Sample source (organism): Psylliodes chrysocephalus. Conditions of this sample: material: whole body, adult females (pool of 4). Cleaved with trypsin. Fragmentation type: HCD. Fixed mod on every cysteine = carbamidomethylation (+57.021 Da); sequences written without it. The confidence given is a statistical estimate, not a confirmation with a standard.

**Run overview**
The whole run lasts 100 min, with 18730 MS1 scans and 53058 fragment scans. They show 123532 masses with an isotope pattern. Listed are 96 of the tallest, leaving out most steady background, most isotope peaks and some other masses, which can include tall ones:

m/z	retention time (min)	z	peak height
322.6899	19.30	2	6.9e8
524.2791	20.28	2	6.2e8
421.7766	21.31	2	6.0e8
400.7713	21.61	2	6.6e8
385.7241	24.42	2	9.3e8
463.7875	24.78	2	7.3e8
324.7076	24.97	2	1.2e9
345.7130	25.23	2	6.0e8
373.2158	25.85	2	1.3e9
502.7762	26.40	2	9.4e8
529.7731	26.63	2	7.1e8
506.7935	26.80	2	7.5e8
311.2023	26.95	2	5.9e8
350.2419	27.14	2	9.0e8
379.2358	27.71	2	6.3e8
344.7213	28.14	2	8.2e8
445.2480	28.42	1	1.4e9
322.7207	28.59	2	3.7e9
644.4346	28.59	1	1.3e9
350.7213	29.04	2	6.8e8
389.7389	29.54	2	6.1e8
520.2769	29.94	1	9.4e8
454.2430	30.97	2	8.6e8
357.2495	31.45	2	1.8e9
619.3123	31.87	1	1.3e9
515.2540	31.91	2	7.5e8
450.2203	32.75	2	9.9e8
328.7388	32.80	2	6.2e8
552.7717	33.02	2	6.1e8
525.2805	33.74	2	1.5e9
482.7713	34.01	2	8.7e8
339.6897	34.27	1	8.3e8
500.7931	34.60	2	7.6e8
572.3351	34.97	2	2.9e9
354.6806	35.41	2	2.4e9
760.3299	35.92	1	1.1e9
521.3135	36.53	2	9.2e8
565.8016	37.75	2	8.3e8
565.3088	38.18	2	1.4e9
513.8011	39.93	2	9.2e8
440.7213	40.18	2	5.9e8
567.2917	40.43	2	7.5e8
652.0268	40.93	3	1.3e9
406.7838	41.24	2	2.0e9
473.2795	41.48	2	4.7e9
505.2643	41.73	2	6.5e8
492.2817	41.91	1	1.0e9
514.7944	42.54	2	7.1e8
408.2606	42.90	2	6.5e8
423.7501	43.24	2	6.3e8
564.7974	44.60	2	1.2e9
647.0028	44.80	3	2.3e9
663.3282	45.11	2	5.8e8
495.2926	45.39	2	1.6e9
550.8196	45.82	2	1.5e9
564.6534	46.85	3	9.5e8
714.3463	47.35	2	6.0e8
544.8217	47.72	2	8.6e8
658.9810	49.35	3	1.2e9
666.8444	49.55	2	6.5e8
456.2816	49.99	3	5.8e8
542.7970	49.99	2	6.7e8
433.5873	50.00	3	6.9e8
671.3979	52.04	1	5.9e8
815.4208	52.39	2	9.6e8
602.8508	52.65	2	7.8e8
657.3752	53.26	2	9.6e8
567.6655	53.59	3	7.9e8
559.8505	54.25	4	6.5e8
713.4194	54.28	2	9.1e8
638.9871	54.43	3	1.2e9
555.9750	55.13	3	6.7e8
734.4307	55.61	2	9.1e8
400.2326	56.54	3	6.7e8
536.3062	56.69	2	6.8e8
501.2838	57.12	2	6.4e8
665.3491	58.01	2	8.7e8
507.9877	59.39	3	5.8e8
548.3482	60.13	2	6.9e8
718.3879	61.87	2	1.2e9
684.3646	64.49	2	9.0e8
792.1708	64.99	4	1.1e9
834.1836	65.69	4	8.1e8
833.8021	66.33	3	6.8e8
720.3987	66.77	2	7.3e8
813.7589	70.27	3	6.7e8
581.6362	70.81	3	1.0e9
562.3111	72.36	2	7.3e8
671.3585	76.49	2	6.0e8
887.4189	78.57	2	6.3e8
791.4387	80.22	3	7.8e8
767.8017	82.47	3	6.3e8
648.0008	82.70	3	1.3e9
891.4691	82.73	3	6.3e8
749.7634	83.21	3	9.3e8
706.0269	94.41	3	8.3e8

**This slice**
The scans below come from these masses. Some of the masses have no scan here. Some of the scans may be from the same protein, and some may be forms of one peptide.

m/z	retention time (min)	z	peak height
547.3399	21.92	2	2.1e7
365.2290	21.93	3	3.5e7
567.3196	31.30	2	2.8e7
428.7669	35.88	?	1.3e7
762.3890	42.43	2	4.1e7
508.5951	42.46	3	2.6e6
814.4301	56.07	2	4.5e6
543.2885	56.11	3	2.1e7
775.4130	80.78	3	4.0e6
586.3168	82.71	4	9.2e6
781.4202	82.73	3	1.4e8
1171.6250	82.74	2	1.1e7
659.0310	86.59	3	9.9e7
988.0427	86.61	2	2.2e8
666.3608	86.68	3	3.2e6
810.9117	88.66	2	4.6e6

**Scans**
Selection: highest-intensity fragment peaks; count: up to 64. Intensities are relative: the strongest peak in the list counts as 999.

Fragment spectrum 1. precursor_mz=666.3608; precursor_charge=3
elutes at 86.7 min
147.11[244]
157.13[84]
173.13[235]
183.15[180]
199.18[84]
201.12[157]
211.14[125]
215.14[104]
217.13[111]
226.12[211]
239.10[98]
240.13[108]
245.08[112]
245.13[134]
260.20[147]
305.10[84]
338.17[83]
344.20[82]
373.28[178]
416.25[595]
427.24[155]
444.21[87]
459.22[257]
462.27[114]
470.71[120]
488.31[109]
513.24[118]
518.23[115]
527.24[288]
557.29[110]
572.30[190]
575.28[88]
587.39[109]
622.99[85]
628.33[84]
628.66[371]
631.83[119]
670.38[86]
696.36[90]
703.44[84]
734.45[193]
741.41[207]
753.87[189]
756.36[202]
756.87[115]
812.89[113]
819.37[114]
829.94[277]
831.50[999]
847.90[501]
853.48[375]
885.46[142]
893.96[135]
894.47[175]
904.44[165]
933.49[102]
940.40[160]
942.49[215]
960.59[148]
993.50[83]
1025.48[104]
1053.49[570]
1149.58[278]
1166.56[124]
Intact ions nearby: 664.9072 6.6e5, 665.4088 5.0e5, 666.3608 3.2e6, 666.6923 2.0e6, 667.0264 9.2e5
Hits:
1) LPQFTIDSEIPFVDILK with a sodium ion in place of a proton (+21.982 Da) (unlocalised) - probable, 90%
From: Serpin domain-containing protein (PSYICH_LOCUS8965, A0A9P0GFL0)
Explained peaks: y(1) at 147.11 | a(2) at 183.15 | b(2) at 211.14 | y(2) at 260.20 | PFV internal at 344.20 | y(3) at 373.28 | y(7)^2+ at 416.25 | PFVD internal at 459.22 | y(4) at 488.31 | PFVDI internal at 572.30 | y(16)^3+ at 628.66 | y(6) at 734.45 | y(14)^2+ at 829.94 | y(7) at 831.50 | y(15)-NH3^2+ at 885.46 | y(15)^2+ at 893.96 | y(15)^2+ iso1 at 894.47 | y(16)-H2O^2+ at 933.49 | y(16)^2+ at 942.49 | b(9) at 1053.49 | b(10) at 1166.56

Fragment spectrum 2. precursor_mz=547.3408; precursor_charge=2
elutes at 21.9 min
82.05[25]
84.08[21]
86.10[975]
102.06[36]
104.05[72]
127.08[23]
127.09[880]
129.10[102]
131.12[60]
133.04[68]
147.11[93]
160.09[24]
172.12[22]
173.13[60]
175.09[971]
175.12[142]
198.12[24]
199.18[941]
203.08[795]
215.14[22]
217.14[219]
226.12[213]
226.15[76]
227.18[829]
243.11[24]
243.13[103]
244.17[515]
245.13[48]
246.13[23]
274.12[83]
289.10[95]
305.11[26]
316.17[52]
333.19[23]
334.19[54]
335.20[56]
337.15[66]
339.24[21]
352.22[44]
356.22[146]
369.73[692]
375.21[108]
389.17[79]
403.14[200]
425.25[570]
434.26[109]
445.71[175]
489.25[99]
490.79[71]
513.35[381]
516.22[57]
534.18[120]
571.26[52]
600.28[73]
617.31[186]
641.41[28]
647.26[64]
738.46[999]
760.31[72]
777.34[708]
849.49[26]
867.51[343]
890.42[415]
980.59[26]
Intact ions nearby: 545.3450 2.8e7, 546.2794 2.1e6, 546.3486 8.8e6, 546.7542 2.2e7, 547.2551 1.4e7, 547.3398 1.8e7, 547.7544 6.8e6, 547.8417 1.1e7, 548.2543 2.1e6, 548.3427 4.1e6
Hits:
1) LLEPQPLKR - confident, 99%
From: Serpin domain-containing protein (PSYICH_LOCUS8965, A0A9P0GFL0)
Explained peaks: imm K-NH3 at 84.08 | imm L/I at 86.10 | imm E at 102.06 | y(1) at 175.12 | PQ-CO internal at 198.12 | a(2) at 199.18 | LE-CO internal at 215.14 | PQ internal at 226.12 | b(2) at 227.18 | LE internal at 243.13 | PLK internal at 339.24 | b(3) at 356.22 | y(6)^2+ at 369.73 | y(7)-H2O^2+ at 425.25 | y(7)^2+ at 434.26 | y(8)^2+ at 490.79 | y(4) at 513.35 | y(5) at 641.41 | y(6) at 738.46 | y(7)-H2O at 849.49 | y(7) at 867.51 | y(8) at 980.59

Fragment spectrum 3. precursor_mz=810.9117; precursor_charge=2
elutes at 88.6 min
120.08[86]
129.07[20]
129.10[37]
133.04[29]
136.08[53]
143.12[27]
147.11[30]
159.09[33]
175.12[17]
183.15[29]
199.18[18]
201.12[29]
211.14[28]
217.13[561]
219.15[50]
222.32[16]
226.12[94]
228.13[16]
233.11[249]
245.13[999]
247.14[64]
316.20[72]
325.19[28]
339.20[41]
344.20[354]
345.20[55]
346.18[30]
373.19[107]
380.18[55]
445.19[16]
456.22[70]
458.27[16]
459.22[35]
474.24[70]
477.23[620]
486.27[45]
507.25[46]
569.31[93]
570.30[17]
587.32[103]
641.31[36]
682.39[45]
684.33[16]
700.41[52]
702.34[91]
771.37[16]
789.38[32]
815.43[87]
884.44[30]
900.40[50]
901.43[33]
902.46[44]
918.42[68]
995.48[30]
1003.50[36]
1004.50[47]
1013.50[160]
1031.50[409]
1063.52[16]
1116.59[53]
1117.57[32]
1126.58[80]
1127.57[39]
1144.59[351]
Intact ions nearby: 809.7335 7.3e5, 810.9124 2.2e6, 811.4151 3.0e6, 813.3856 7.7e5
Hits:
1) LPQFTIDSEIPFVD - confident, 99%
From: Serpin domain-containing protein (PSYICH_LOCUS8965, A0A9P0GFL0)
Explained peaks: imm F at 120.08 | a(2) at 183.15 | b(2) at 211.14 | PF-CO internal at 217.13 | FV-CO internal at 219.15 | PQ internal at 226.12 | y(2) at 233.11 | PF internal at 245.13 | FV internal at 247.14 | b(3) at 339.20 | PFV internal at 344.20 | PQF internal at 373.19 | y(3) at 380.18 | IDSE internal at 445.19 | a(4) at 458.27 | y(4)-H2O at 459.22 | PQFT internal at 474.24 | y(4) at 477.23 | b(4) at 486.27 | b(5)-H2O at 569.31 | b(5) at 587.32 | b(6)-H2O at 682.39 | PQFTID internal at 702.34 | b(7) at 815.43 | b(8) at 902.46 | b(9)-H2O at 1013.50 | b(9) at 1031.50 | a(10) at 1116.59 | b(10)-H2O at 1126.58 | b(10)-NH3 at 1127.57 | b(10) at 1144.59

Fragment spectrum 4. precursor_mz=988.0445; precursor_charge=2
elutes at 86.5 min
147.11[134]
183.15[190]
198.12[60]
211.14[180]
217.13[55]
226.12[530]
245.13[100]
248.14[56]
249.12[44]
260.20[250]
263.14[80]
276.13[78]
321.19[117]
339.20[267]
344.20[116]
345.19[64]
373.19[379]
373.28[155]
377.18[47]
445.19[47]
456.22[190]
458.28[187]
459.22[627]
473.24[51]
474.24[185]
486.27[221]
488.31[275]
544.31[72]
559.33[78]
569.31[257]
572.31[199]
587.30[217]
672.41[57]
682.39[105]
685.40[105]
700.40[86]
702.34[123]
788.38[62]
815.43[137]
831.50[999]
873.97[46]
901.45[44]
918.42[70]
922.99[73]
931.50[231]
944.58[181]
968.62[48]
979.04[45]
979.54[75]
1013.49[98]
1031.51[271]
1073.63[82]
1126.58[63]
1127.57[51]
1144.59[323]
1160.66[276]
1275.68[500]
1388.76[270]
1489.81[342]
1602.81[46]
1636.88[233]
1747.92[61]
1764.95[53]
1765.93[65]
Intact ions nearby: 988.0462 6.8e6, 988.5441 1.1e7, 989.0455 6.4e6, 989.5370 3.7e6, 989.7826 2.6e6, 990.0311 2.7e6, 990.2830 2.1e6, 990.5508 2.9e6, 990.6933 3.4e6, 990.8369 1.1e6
Relative to scan 1, the neutral mass is about 21.99 Da lighter. Shared peaks include that scan's b(2), y(1), y(2), y(3), y(4) and y(7). Moved by the same mass, divided by the ion's charge: that scan's b(9) to 1031.51, b(10) to 1144.59, y(16)^2+ to 931.50.
Hits:
1) LPQFTIDSEIPFVDILK - confident, 99%
From: Serpin domain-containing protein (PSYICH_LOCUS8965, A0A9P0GFL0)
Explained peaks: y(1) at 147.11 | a(2) at 183.15 | PQ-CO internal at 198.12 | b(2) at 211.14 | PF-CO internal at 217.13 | PQ internal at 226.12 | PF internal at 245.13 | QF-CO internal at 248.14 | FT internal at 249.12 | y(2) at 260.20 | QF internal at 276.13 | b(3)-H2O at 321.19 | b(3) at 339.20 | PFV internal at 344.20 | PQF internal at 373.19 | y(3) at 373.28 | QFT internal at 377.18 | IDSE internal at 445.19 | a(4) at 458.28 | PFVD internal at 459.22 | PQFT internal at 474.24 | b(4) at 486.27 | y(4) at 488.31 | b(5)-H2O at 569.31 | PFVDI internal at 572.31 | a(6) at 672.41 | b(6)-H2O at 682.39 | b(6) at 700.40 | PQFTID internal at 702.34 | b(7) at 815.43 | y(7) at 831.50 | y(15)-H2O^2+ at 873.97 | y(16)-NH3^2+ at 922.99 | y(16)^2+ at 931.50 | y(8) at 944.58 | precursor-H2O^2+ at 979.04 | precursor-NH3^2+ at 979.54 | b(9)-H2O at 1013.49 | b(9) at 1031.51 | y(9) at 1073.63 | b(10)-H2O at 1126.58 | b(10)-NH3 at 1127.57 | b(10) at 1144.59 | y(10) at 1160.66 | y(11) at 1275.68 | y(12) at 1388.76 | y(13) at 1489.81 | b(14) at 1602.81 | y(14) at 1636.88 | y(15)-NH3 at 1747.92 | y(15) at 1764.95

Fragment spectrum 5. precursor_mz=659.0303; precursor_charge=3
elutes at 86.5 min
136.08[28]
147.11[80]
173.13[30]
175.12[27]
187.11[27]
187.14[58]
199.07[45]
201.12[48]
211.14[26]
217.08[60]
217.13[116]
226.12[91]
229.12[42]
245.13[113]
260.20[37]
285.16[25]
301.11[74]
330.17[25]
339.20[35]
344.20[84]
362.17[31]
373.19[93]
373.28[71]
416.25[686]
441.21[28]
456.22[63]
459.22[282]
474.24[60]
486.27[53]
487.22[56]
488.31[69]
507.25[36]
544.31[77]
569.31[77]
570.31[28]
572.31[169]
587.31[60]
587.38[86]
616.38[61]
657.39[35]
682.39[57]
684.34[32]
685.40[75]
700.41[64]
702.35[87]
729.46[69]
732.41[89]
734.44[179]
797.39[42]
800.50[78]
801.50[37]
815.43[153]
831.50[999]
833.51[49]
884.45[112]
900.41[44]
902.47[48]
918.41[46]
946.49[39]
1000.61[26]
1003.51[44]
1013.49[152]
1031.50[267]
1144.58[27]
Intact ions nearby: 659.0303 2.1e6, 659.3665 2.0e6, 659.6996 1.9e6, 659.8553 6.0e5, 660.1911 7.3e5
The same neutral mass as scan 4, at another charge and at about the same time. Shared peaks include scan 4's b(7), b(9), b(10), y(1), y(2), y(3), y(4) and y(7).
Hits:
1) LPQFTIDSEIPFVDILK - confident, 99%
From: Serpin domain-containing protein (PSYICH_LOCUS8965, A0A9P0GFL0)
Explained peaks: y(1) at 147.11 | y(3)^2+ at 187.14 | SE-H2O internal at 199.07 | ID-CO internal at 201.12 | b(2) at 211.14 | SE internal at 217.08 | PF-CO internal at 217.13 | PQ internal at 226.12 | ID internal at 229.12 | PF internal at 245.13 | y(2) at 260.20 | TID internal at 330.17 | b(3) at 339.20 | PFV internal at 344.20 | FVD internal at 362.17 | PQF internal at 373.19 | y(3) at 373.28 | y(7)^2+ at 416.25 | PFVD internal at 459.22 | PQFT internal at 474.24 | b(4) at 486.27 | y(4) at 488.31 | b(5)-H2O at 569.31 | PFVDI internal at 572.31 | y(5) at 587.38 | b(6)-H2O at 682.39 | b(6) at 700.41 | PQFTID internal at 702.35 | y(6) at 734.44 | b(7) at 815.43 | y(7) at 831.50 | b(8)-H2O at 884.45 | b(8) at 902.47 | a(9) at 1003.51 | b(9)-H2O at 1013.49 | b(9) at 1031.50 | b(10) at 1144.58

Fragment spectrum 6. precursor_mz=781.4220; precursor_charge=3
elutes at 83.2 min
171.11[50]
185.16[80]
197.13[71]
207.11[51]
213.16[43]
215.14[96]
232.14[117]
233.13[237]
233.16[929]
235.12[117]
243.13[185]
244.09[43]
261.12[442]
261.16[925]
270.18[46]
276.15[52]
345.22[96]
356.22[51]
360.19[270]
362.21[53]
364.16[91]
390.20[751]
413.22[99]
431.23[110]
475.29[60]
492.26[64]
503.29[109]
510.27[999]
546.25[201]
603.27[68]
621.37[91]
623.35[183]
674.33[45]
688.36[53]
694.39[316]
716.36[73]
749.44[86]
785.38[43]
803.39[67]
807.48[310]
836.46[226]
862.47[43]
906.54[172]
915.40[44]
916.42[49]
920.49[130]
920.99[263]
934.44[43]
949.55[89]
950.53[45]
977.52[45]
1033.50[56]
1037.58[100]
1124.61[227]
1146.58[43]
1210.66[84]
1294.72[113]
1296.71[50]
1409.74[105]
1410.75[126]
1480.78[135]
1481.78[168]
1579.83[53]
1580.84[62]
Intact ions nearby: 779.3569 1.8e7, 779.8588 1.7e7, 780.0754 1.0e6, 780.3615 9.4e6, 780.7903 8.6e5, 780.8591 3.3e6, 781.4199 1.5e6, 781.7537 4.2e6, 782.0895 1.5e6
Hits:
1) FLELPYVADGLSMVIALPHEK - confident, 99%
From: Serpin domain-containing protein (PSYICH_LOCUS8965, A0A9P0GFL0)
Explained peaks: VA internal at 171.11 | VI-CO internal at 185.16 | y(3)^2+ at 207.11 | VI internal at 213.16 | LE-CO internal at 215.14 | PY-CO internal at 233.13 | a(2) at 233.16 | PH internal at 235.12 | LE internal at 243.13 | ADG internal at 244.09 | PY internal at 261.12 | b(2) at 261.16 | y(2) at 276.15 | LEL internal at 356.22 | PYV internal at 360.19 | a(3) at 362.21 | PHE internal at 364.16 | b(3) at 390.20 | y(3) at 413.22 | PYVA internal at 431.23 | a(4) at 475.29 | y(4)-H2O at 492.26 | b(4) at 503.29 | y(4) at 510.27 | PYVAD internal at 546.25 | PYVADG internal at 603.27 | y(5) at 623.35 | y(6) at 694.39 | y(7) at 807.48 | b(7) at 862.47 | y(8) at 906.54 | y(17)^2+ at 920.49 | y(17)^2+ iso1 at 920.99 | y(9) at 1037.58 | y(10) at 1124.61 | y(12) at 1294.72 | y(13) at 1409.74 | y(13) iso1 at 1410.75 | y(14) at 1480.78 | y(14) iso1 at 1481.78 | y(15) at 1579.83 | y(15) iso1 at 1580.84

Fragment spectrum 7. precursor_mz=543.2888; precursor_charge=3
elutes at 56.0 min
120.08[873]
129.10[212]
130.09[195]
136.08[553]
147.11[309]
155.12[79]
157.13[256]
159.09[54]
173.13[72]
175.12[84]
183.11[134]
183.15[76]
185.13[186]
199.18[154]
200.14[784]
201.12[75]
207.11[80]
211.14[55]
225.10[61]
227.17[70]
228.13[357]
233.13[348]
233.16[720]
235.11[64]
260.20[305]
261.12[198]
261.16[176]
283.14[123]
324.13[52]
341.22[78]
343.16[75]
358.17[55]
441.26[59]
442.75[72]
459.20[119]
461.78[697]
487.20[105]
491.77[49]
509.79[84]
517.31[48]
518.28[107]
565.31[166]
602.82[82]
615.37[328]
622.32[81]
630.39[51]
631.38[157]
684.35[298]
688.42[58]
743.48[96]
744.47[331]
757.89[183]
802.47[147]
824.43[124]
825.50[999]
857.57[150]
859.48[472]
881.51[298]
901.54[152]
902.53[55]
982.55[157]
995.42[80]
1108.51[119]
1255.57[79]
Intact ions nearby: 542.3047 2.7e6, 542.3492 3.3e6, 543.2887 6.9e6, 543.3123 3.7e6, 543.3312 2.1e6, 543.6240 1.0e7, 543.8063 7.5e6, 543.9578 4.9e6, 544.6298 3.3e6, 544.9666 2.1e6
Hits:
1) IFYADHPFTYLIK - confident, 99%
From: Serpin domain-containing protein (PSYICH_LOCUS8965, A0A9P0GFL0)
Explained peaks: imm F at 120.08 | y(1)-H2O at 129.10 | y(1)-NH3 at 130.09 | imm Y at 136.08 | y(1) at 147.11 | a(2) at 233.16 | y(2) at 260.20 | b(2) at 261.16 | ADH internal at 324.13 | y(7)^2+ at 441.26 | YADH internal at 487.20 | y(8)^2+ at 509.79 | y(10)^2+ at 602.82 | PFTYL internal at 622.32 | y(11)^2+ at 684.35 | y(12)^2+ at 757.89 | y(7) at 881.51 | b(10) at 1255.57

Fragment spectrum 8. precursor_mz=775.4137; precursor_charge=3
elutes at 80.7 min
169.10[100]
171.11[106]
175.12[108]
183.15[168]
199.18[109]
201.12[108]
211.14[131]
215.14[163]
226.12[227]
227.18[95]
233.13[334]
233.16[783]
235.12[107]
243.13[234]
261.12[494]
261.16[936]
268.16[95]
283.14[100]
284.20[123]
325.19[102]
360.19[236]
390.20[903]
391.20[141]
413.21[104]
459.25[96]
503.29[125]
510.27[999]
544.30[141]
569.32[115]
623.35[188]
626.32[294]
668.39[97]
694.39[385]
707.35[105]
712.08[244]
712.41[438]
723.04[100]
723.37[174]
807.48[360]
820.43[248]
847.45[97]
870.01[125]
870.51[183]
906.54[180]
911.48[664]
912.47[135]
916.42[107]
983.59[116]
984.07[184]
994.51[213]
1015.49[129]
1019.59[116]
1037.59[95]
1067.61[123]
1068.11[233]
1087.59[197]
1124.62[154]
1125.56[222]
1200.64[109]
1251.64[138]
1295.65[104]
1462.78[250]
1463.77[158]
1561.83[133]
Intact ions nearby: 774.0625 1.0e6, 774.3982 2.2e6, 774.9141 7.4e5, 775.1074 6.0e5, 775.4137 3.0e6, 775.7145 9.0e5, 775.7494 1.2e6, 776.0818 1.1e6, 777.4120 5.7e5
Compared with scan 6, the neutral mass is about 18.02 Da lighter. Recurring here: that scan's y(3), y(4), y(5), y(6), y(7), y(8), y(9) and y(10). Moved by the same mass, divided by the ion's charge: scan 6's y(14) to 1462.78, y(15) to 1561.83, y(17)^2+ to 911.48.
Hits:
1) FLELPYVAD(-h2o)GLSMVIALPHEK - probable, 85%
From: Serpin domain-containing protein (PSYICH_LOCUS8965, A0A9P0GFL0)
Explained peaks: VA internal at 171.11 | LP-CO internal at 183.15 | LS internal at 201.12 | LP internal at 211.14 | LE-CO internal at 215.14 | PY-CO internal at 233.13 | a(2) at 233.16 | PH internal at 235.12 | LE internal at 243.13 | PY internal at 261.12 | b(2) at 261.16 | VIA internal at 284.20 | PYV internal at 360.19 | b(3) at 390.20 | y(3) at 413.21 | b(4) at 503.29 | y(4) at 510.27 | y(5) at 623.35 | y(6) at 694.39 | y(14)-NH3^2+ at 723.37 | y(7) at 807.48 | y(8) at 906.54 | y(17)^2+ at 911.48 | y(9) at 1037.59 | y(10) at 1124.62 | b(11) at 1200.64 | y(14) at 1462.78 | y(15) at 1561.83

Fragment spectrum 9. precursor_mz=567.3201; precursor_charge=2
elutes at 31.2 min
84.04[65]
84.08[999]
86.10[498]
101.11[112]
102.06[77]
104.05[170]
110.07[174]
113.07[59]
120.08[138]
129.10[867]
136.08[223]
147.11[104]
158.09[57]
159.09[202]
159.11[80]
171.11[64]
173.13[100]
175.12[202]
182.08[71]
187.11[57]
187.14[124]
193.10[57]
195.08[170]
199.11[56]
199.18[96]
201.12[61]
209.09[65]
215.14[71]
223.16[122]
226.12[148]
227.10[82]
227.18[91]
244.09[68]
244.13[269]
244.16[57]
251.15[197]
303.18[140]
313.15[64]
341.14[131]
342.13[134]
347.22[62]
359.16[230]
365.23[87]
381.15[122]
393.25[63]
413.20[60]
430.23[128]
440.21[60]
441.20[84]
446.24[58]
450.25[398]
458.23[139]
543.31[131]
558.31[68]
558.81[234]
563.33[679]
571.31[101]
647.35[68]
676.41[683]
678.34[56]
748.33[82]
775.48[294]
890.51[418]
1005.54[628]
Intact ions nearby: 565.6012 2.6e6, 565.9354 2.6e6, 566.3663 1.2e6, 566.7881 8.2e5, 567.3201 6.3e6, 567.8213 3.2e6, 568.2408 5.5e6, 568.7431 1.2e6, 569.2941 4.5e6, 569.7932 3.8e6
Hits:
1) KDDVILFAGR - possible, 50%
2) KDDVIIFAGR - possible, 50%
From: Serpin domain-containing protein (PSYICH_LOCUS8965, A0A9P0GFL0)
Explained peaks, taking the likeliest candidate: imm K-NH3 at 84.08 | imm L/I at 86.10 | a(1) at 101.11 | imm F at 120.08 | y(1)-NH3 at 158.09 | y(1) at 175.12 | IL-CO internal at 199.18 | b(2)-H2O at 226.12 | b(2)-NH3 at 227.10 | IL internal at 227.18 | b(2) at 244.13 | y(3) at 303.18 | b(3)-H2O at 341.14 | b(3)-NH3 at 342.13 | b(3) at 359.16 | a(4) at 430.23 | b(4)-H2O at 440.21 | b(4)-NH3 at 441.20 | y(4) at 450.25 | b(4) at 458.23 | a(5) at 543.31 | precursor-H2O^2+ at 558.31 | precursor-NH3^2+ at 558.81 | y(5) at 563.33 | b(5) at 571.31 | y(6) at 676.41 | y(7) at 775.48 | y(8) at 890.51 | y(9) at 1005.54

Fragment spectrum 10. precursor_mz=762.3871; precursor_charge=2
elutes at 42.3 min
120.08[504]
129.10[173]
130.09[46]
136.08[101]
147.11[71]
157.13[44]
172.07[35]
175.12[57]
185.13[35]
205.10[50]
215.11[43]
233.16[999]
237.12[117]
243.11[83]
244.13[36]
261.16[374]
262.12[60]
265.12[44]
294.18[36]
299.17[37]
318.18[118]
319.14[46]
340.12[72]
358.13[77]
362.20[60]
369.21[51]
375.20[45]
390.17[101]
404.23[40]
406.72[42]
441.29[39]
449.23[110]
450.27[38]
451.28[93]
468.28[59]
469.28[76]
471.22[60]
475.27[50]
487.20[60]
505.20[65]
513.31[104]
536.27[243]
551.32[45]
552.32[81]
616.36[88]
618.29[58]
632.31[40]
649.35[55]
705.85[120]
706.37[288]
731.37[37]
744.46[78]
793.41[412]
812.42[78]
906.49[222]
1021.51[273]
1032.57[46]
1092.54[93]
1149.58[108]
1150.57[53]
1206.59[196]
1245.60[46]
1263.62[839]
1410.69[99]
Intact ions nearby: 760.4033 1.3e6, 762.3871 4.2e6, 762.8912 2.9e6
Hits:
1) IFGGGADLSGLSSTNK - confident, 99%
From: Serpin domain-containing protein (PSYICH_LOCUS8965, A0A9P0GFL0)
Explained peaks: imm F at 120.08 | y(1)-H2O at 129.10 | y(1)-NH3 at 130.09 | y(1) at 147.11 | GGG internal at 172.07 | FG internal at 205.10 | a(2) at 233.16 | GGGA internal at 243.11 | y(2)-NH3 at 244.13 | b(2) at 261.16 | FGG internal at 262.12 | b(3) at 318.18 | FGGG internal at 319.14 | b(4) at 375.20 | y(4) at 449.23 | y(5) at 536.27 | b(7) at 618.29 | y(14)^2+ at 632.31 | y(6) at 649.35 | y(15)^2+ at 705.85 | y(7) at 706.37 | b(8) at 731.37 | y(8) at 793.41 | y(9) at 906.49 | y(10) at 1021.51 | y(11) at 1092.54 | y(12) at 1149.58 | y(13) at 1206.59 | b(14)-H2O at 1245.60 | b(14) at 1263.62 | y(15) at 1410.69

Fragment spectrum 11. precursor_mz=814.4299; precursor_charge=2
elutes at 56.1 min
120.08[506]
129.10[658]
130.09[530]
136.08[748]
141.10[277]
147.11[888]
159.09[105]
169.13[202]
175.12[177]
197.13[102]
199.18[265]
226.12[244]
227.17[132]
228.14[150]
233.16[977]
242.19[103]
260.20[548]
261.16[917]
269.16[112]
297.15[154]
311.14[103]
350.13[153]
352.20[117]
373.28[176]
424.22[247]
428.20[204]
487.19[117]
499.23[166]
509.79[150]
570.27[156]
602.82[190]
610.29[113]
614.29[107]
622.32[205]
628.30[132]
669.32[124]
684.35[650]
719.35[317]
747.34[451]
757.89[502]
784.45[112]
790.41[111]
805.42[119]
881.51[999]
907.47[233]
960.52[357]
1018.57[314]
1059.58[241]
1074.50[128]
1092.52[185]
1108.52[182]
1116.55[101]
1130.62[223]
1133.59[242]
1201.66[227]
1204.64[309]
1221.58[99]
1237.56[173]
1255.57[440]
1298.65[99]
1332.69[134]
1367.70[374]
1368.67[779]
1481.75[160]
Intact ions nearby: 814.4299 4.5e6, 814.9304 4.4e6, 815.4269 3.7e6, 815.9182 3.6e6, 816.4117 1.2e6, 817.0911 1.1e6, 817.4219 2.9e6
The same neutral mass as scan 7, at another charge and at about the same time. Shared peaks include scan 7's b(10), y(1), y(2), y(7), y(8)^2+, y(10)^2+, y(11)^2+ and y(12)^2+.
Hits:
1) IFYADHPFTYLIK - confident, 99%
From: Serpin domain-containing protein (PSYICH_LOCUS8965, A0A9P0GFL0)
Explained peaks: imm F at 120.08 | y(1)-H2O at 129.10 | y(1)-NH3 at 130.09 | imm Y at 136.08 | y(1) at 147.11 | LI-CO internal at 199.18 | LI internal at 227.17 | a(2) at 233.16 | y(2)-H2O at 242.19 | y(2) at 260.20 | b(2) at 261.16 | FY internal at 311.14 | YAD internal at 350.13 | y(3) at 373.28 | b(3) at 424.22 | YADH internal at 487.19 | y(8)^2+ at 509.79 | y(10)^2+ at 602.82 | b(5) at 610.29 | PFTYL internal at 622.32 | b(10)^2+ at 628.30 | y(11)^2+ at 684.35 | a(6) at 719.35 | b(6) at 747.34 | y(12)^2+ at 757.89 | precursor-H2O^2+ at 805.42 | y(7) at 881.51 | y(8) at 1018.57 | b(9)-H2O at 1074.50 | b(9) at 1092.52 | y(9) at 1133.59 | y(10) at 1204.64 | b(10)-H2O at 1237.56 | b(10) at 1255.57 | y(11) at 1367.70 | b(11) at 1368.67 | b(12) at 1481.75

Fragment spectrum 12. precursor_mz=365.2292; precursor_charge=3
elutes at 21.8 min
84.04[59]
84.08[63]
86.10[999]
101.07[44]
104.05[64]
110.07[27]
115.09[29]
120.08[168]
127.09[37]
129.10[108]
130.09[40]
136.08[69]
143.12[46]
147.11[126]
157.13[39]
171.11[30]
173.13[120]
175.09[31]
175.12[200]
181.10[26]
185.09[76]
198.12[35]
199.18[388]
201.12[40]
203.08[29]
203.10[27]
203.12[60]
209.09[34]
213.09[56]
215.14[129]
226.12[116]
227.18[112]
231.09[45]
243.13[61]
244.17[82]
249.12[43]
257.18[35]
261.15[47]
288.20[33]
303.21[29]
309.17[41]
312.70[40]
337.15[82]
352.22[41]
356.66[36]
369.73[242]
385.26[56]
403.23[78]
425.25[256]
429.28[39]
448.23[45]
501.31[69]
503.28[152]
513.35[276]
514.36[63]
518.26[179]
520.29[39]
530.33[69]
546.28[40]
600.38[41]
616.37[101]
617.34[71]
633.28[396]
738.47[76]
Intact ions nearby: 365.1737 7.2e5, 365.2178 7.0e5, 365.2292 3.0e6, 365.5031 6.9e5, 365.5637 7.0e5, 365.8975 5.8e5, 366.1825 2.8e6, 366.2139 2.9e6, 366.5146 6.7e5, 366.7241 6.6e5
The same neutral mass as scan 2, at another charge and at about the same time. Recurring here: scan 2's b(2), y(1), y(4), y(6) and y(6)^2+.
Hits:
1) LLEPQPLKR - confident, 98%
From: Serpin domain-containing protein (PSYICH_LOCUS8965, A0A9P0GFL0)
Explained peaks: imm E-H2O at 84.04 | imm K-NH3 at 84.08 | imm L/I at 86.10 | imm Q at 101.07 | y(1) at 175.12 | PQ-CO internal at 198.12 | a(2) at 199.18 | LE-CO internal at 215.14 | PQ internal at 226.12 | b(2) at 227.18 | LE internal at 243.13 | y(4)^2+ at 257.18 | y(2) at 303.21 | y(5)-NH3^2+ at 312.70 | y(6)^2+ at 369.73 | y(7)-H2O^2+ at 425.25 | y(4) at 513.35 | y(6) at 738.47

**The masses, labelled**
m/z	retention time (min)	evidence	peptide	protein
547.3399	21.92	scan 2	LLEPQPLKR	Serpin domain-containing protein (A0A9P0GFL0)
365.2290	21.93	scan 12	LLEPQPLKR	Serpin domain-containing protein (A0A9P0GFL0)
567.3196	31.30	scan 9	KDDVILFAGR (I or L uncertain)	Serpin domain-containing protein (A0A9P0GFL0)
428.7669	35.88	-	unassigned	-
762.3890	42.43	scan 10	IFGGGADLSGLSSTNK	Serpin domain-containing protein (A0A9P0GFL0)
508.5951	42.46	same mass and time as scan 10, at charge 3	IFGGGADLSGLSSTNK	Serpin domain-containing protein (A0A9P0GFL0)
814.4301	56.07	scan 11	IFYADHPFTYLIK	Serpin domain-containing protein (A0A9P0GFL0)
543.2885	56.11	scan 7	IFYADHPFTYLIK	Serpin domain-containing protein (A0A9P0GFL0)
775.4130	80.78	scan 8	FLELPYVAD(-h2o)GLSMVIALPHEK	Serpin domain-containing protein (A0A9P0GFL0)
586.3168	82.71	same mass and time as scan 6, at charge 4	FLELPYVADGLSMVIALPHEK	Serpin domain-containing protein (A0A9P0GFL0)
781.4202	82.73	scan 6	FLELPYVADGLSMVIALPHEK	Serpin domain-containing protein (A0A9P0GFL0)
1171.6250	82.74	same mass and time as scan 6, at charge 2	FLELPYVADGLSMVIALPHEK	Serpin domain-containing protein (A0A9P0GFL0)
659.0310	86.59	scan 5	LPQFTIDSEIPFVDILK	Serpin domain-containing protein (A0A9P0GFL0)
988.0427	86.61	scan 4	LPQFTIDSEIPFVDILK	Serpin domain-containing protein (A0A9P0GFL0)
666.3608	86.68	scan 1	LPQFTIDSEIPFVDILK with a sodium ion in place of a proton (+21.982 Da); the site is not settled	Serpin domain-containing protein (A0A9P0GFL0)
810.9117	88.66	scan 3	LPQFTIDSEIPFVD	Serpin domain-containing protein (A0A9P0GFL0)

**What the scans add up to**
- Scans 1, 2, 3, 4, 5, 6, 7, 8, 9, 10, 11 and 12: 7 peptides of Serpin domain-containing protein (PSYICH_LOCUS8965, A0A9P0GFL0). These scans cover residues 238-258, 271-279, 286-302, 309-324 and 370-392 of its 397 residues.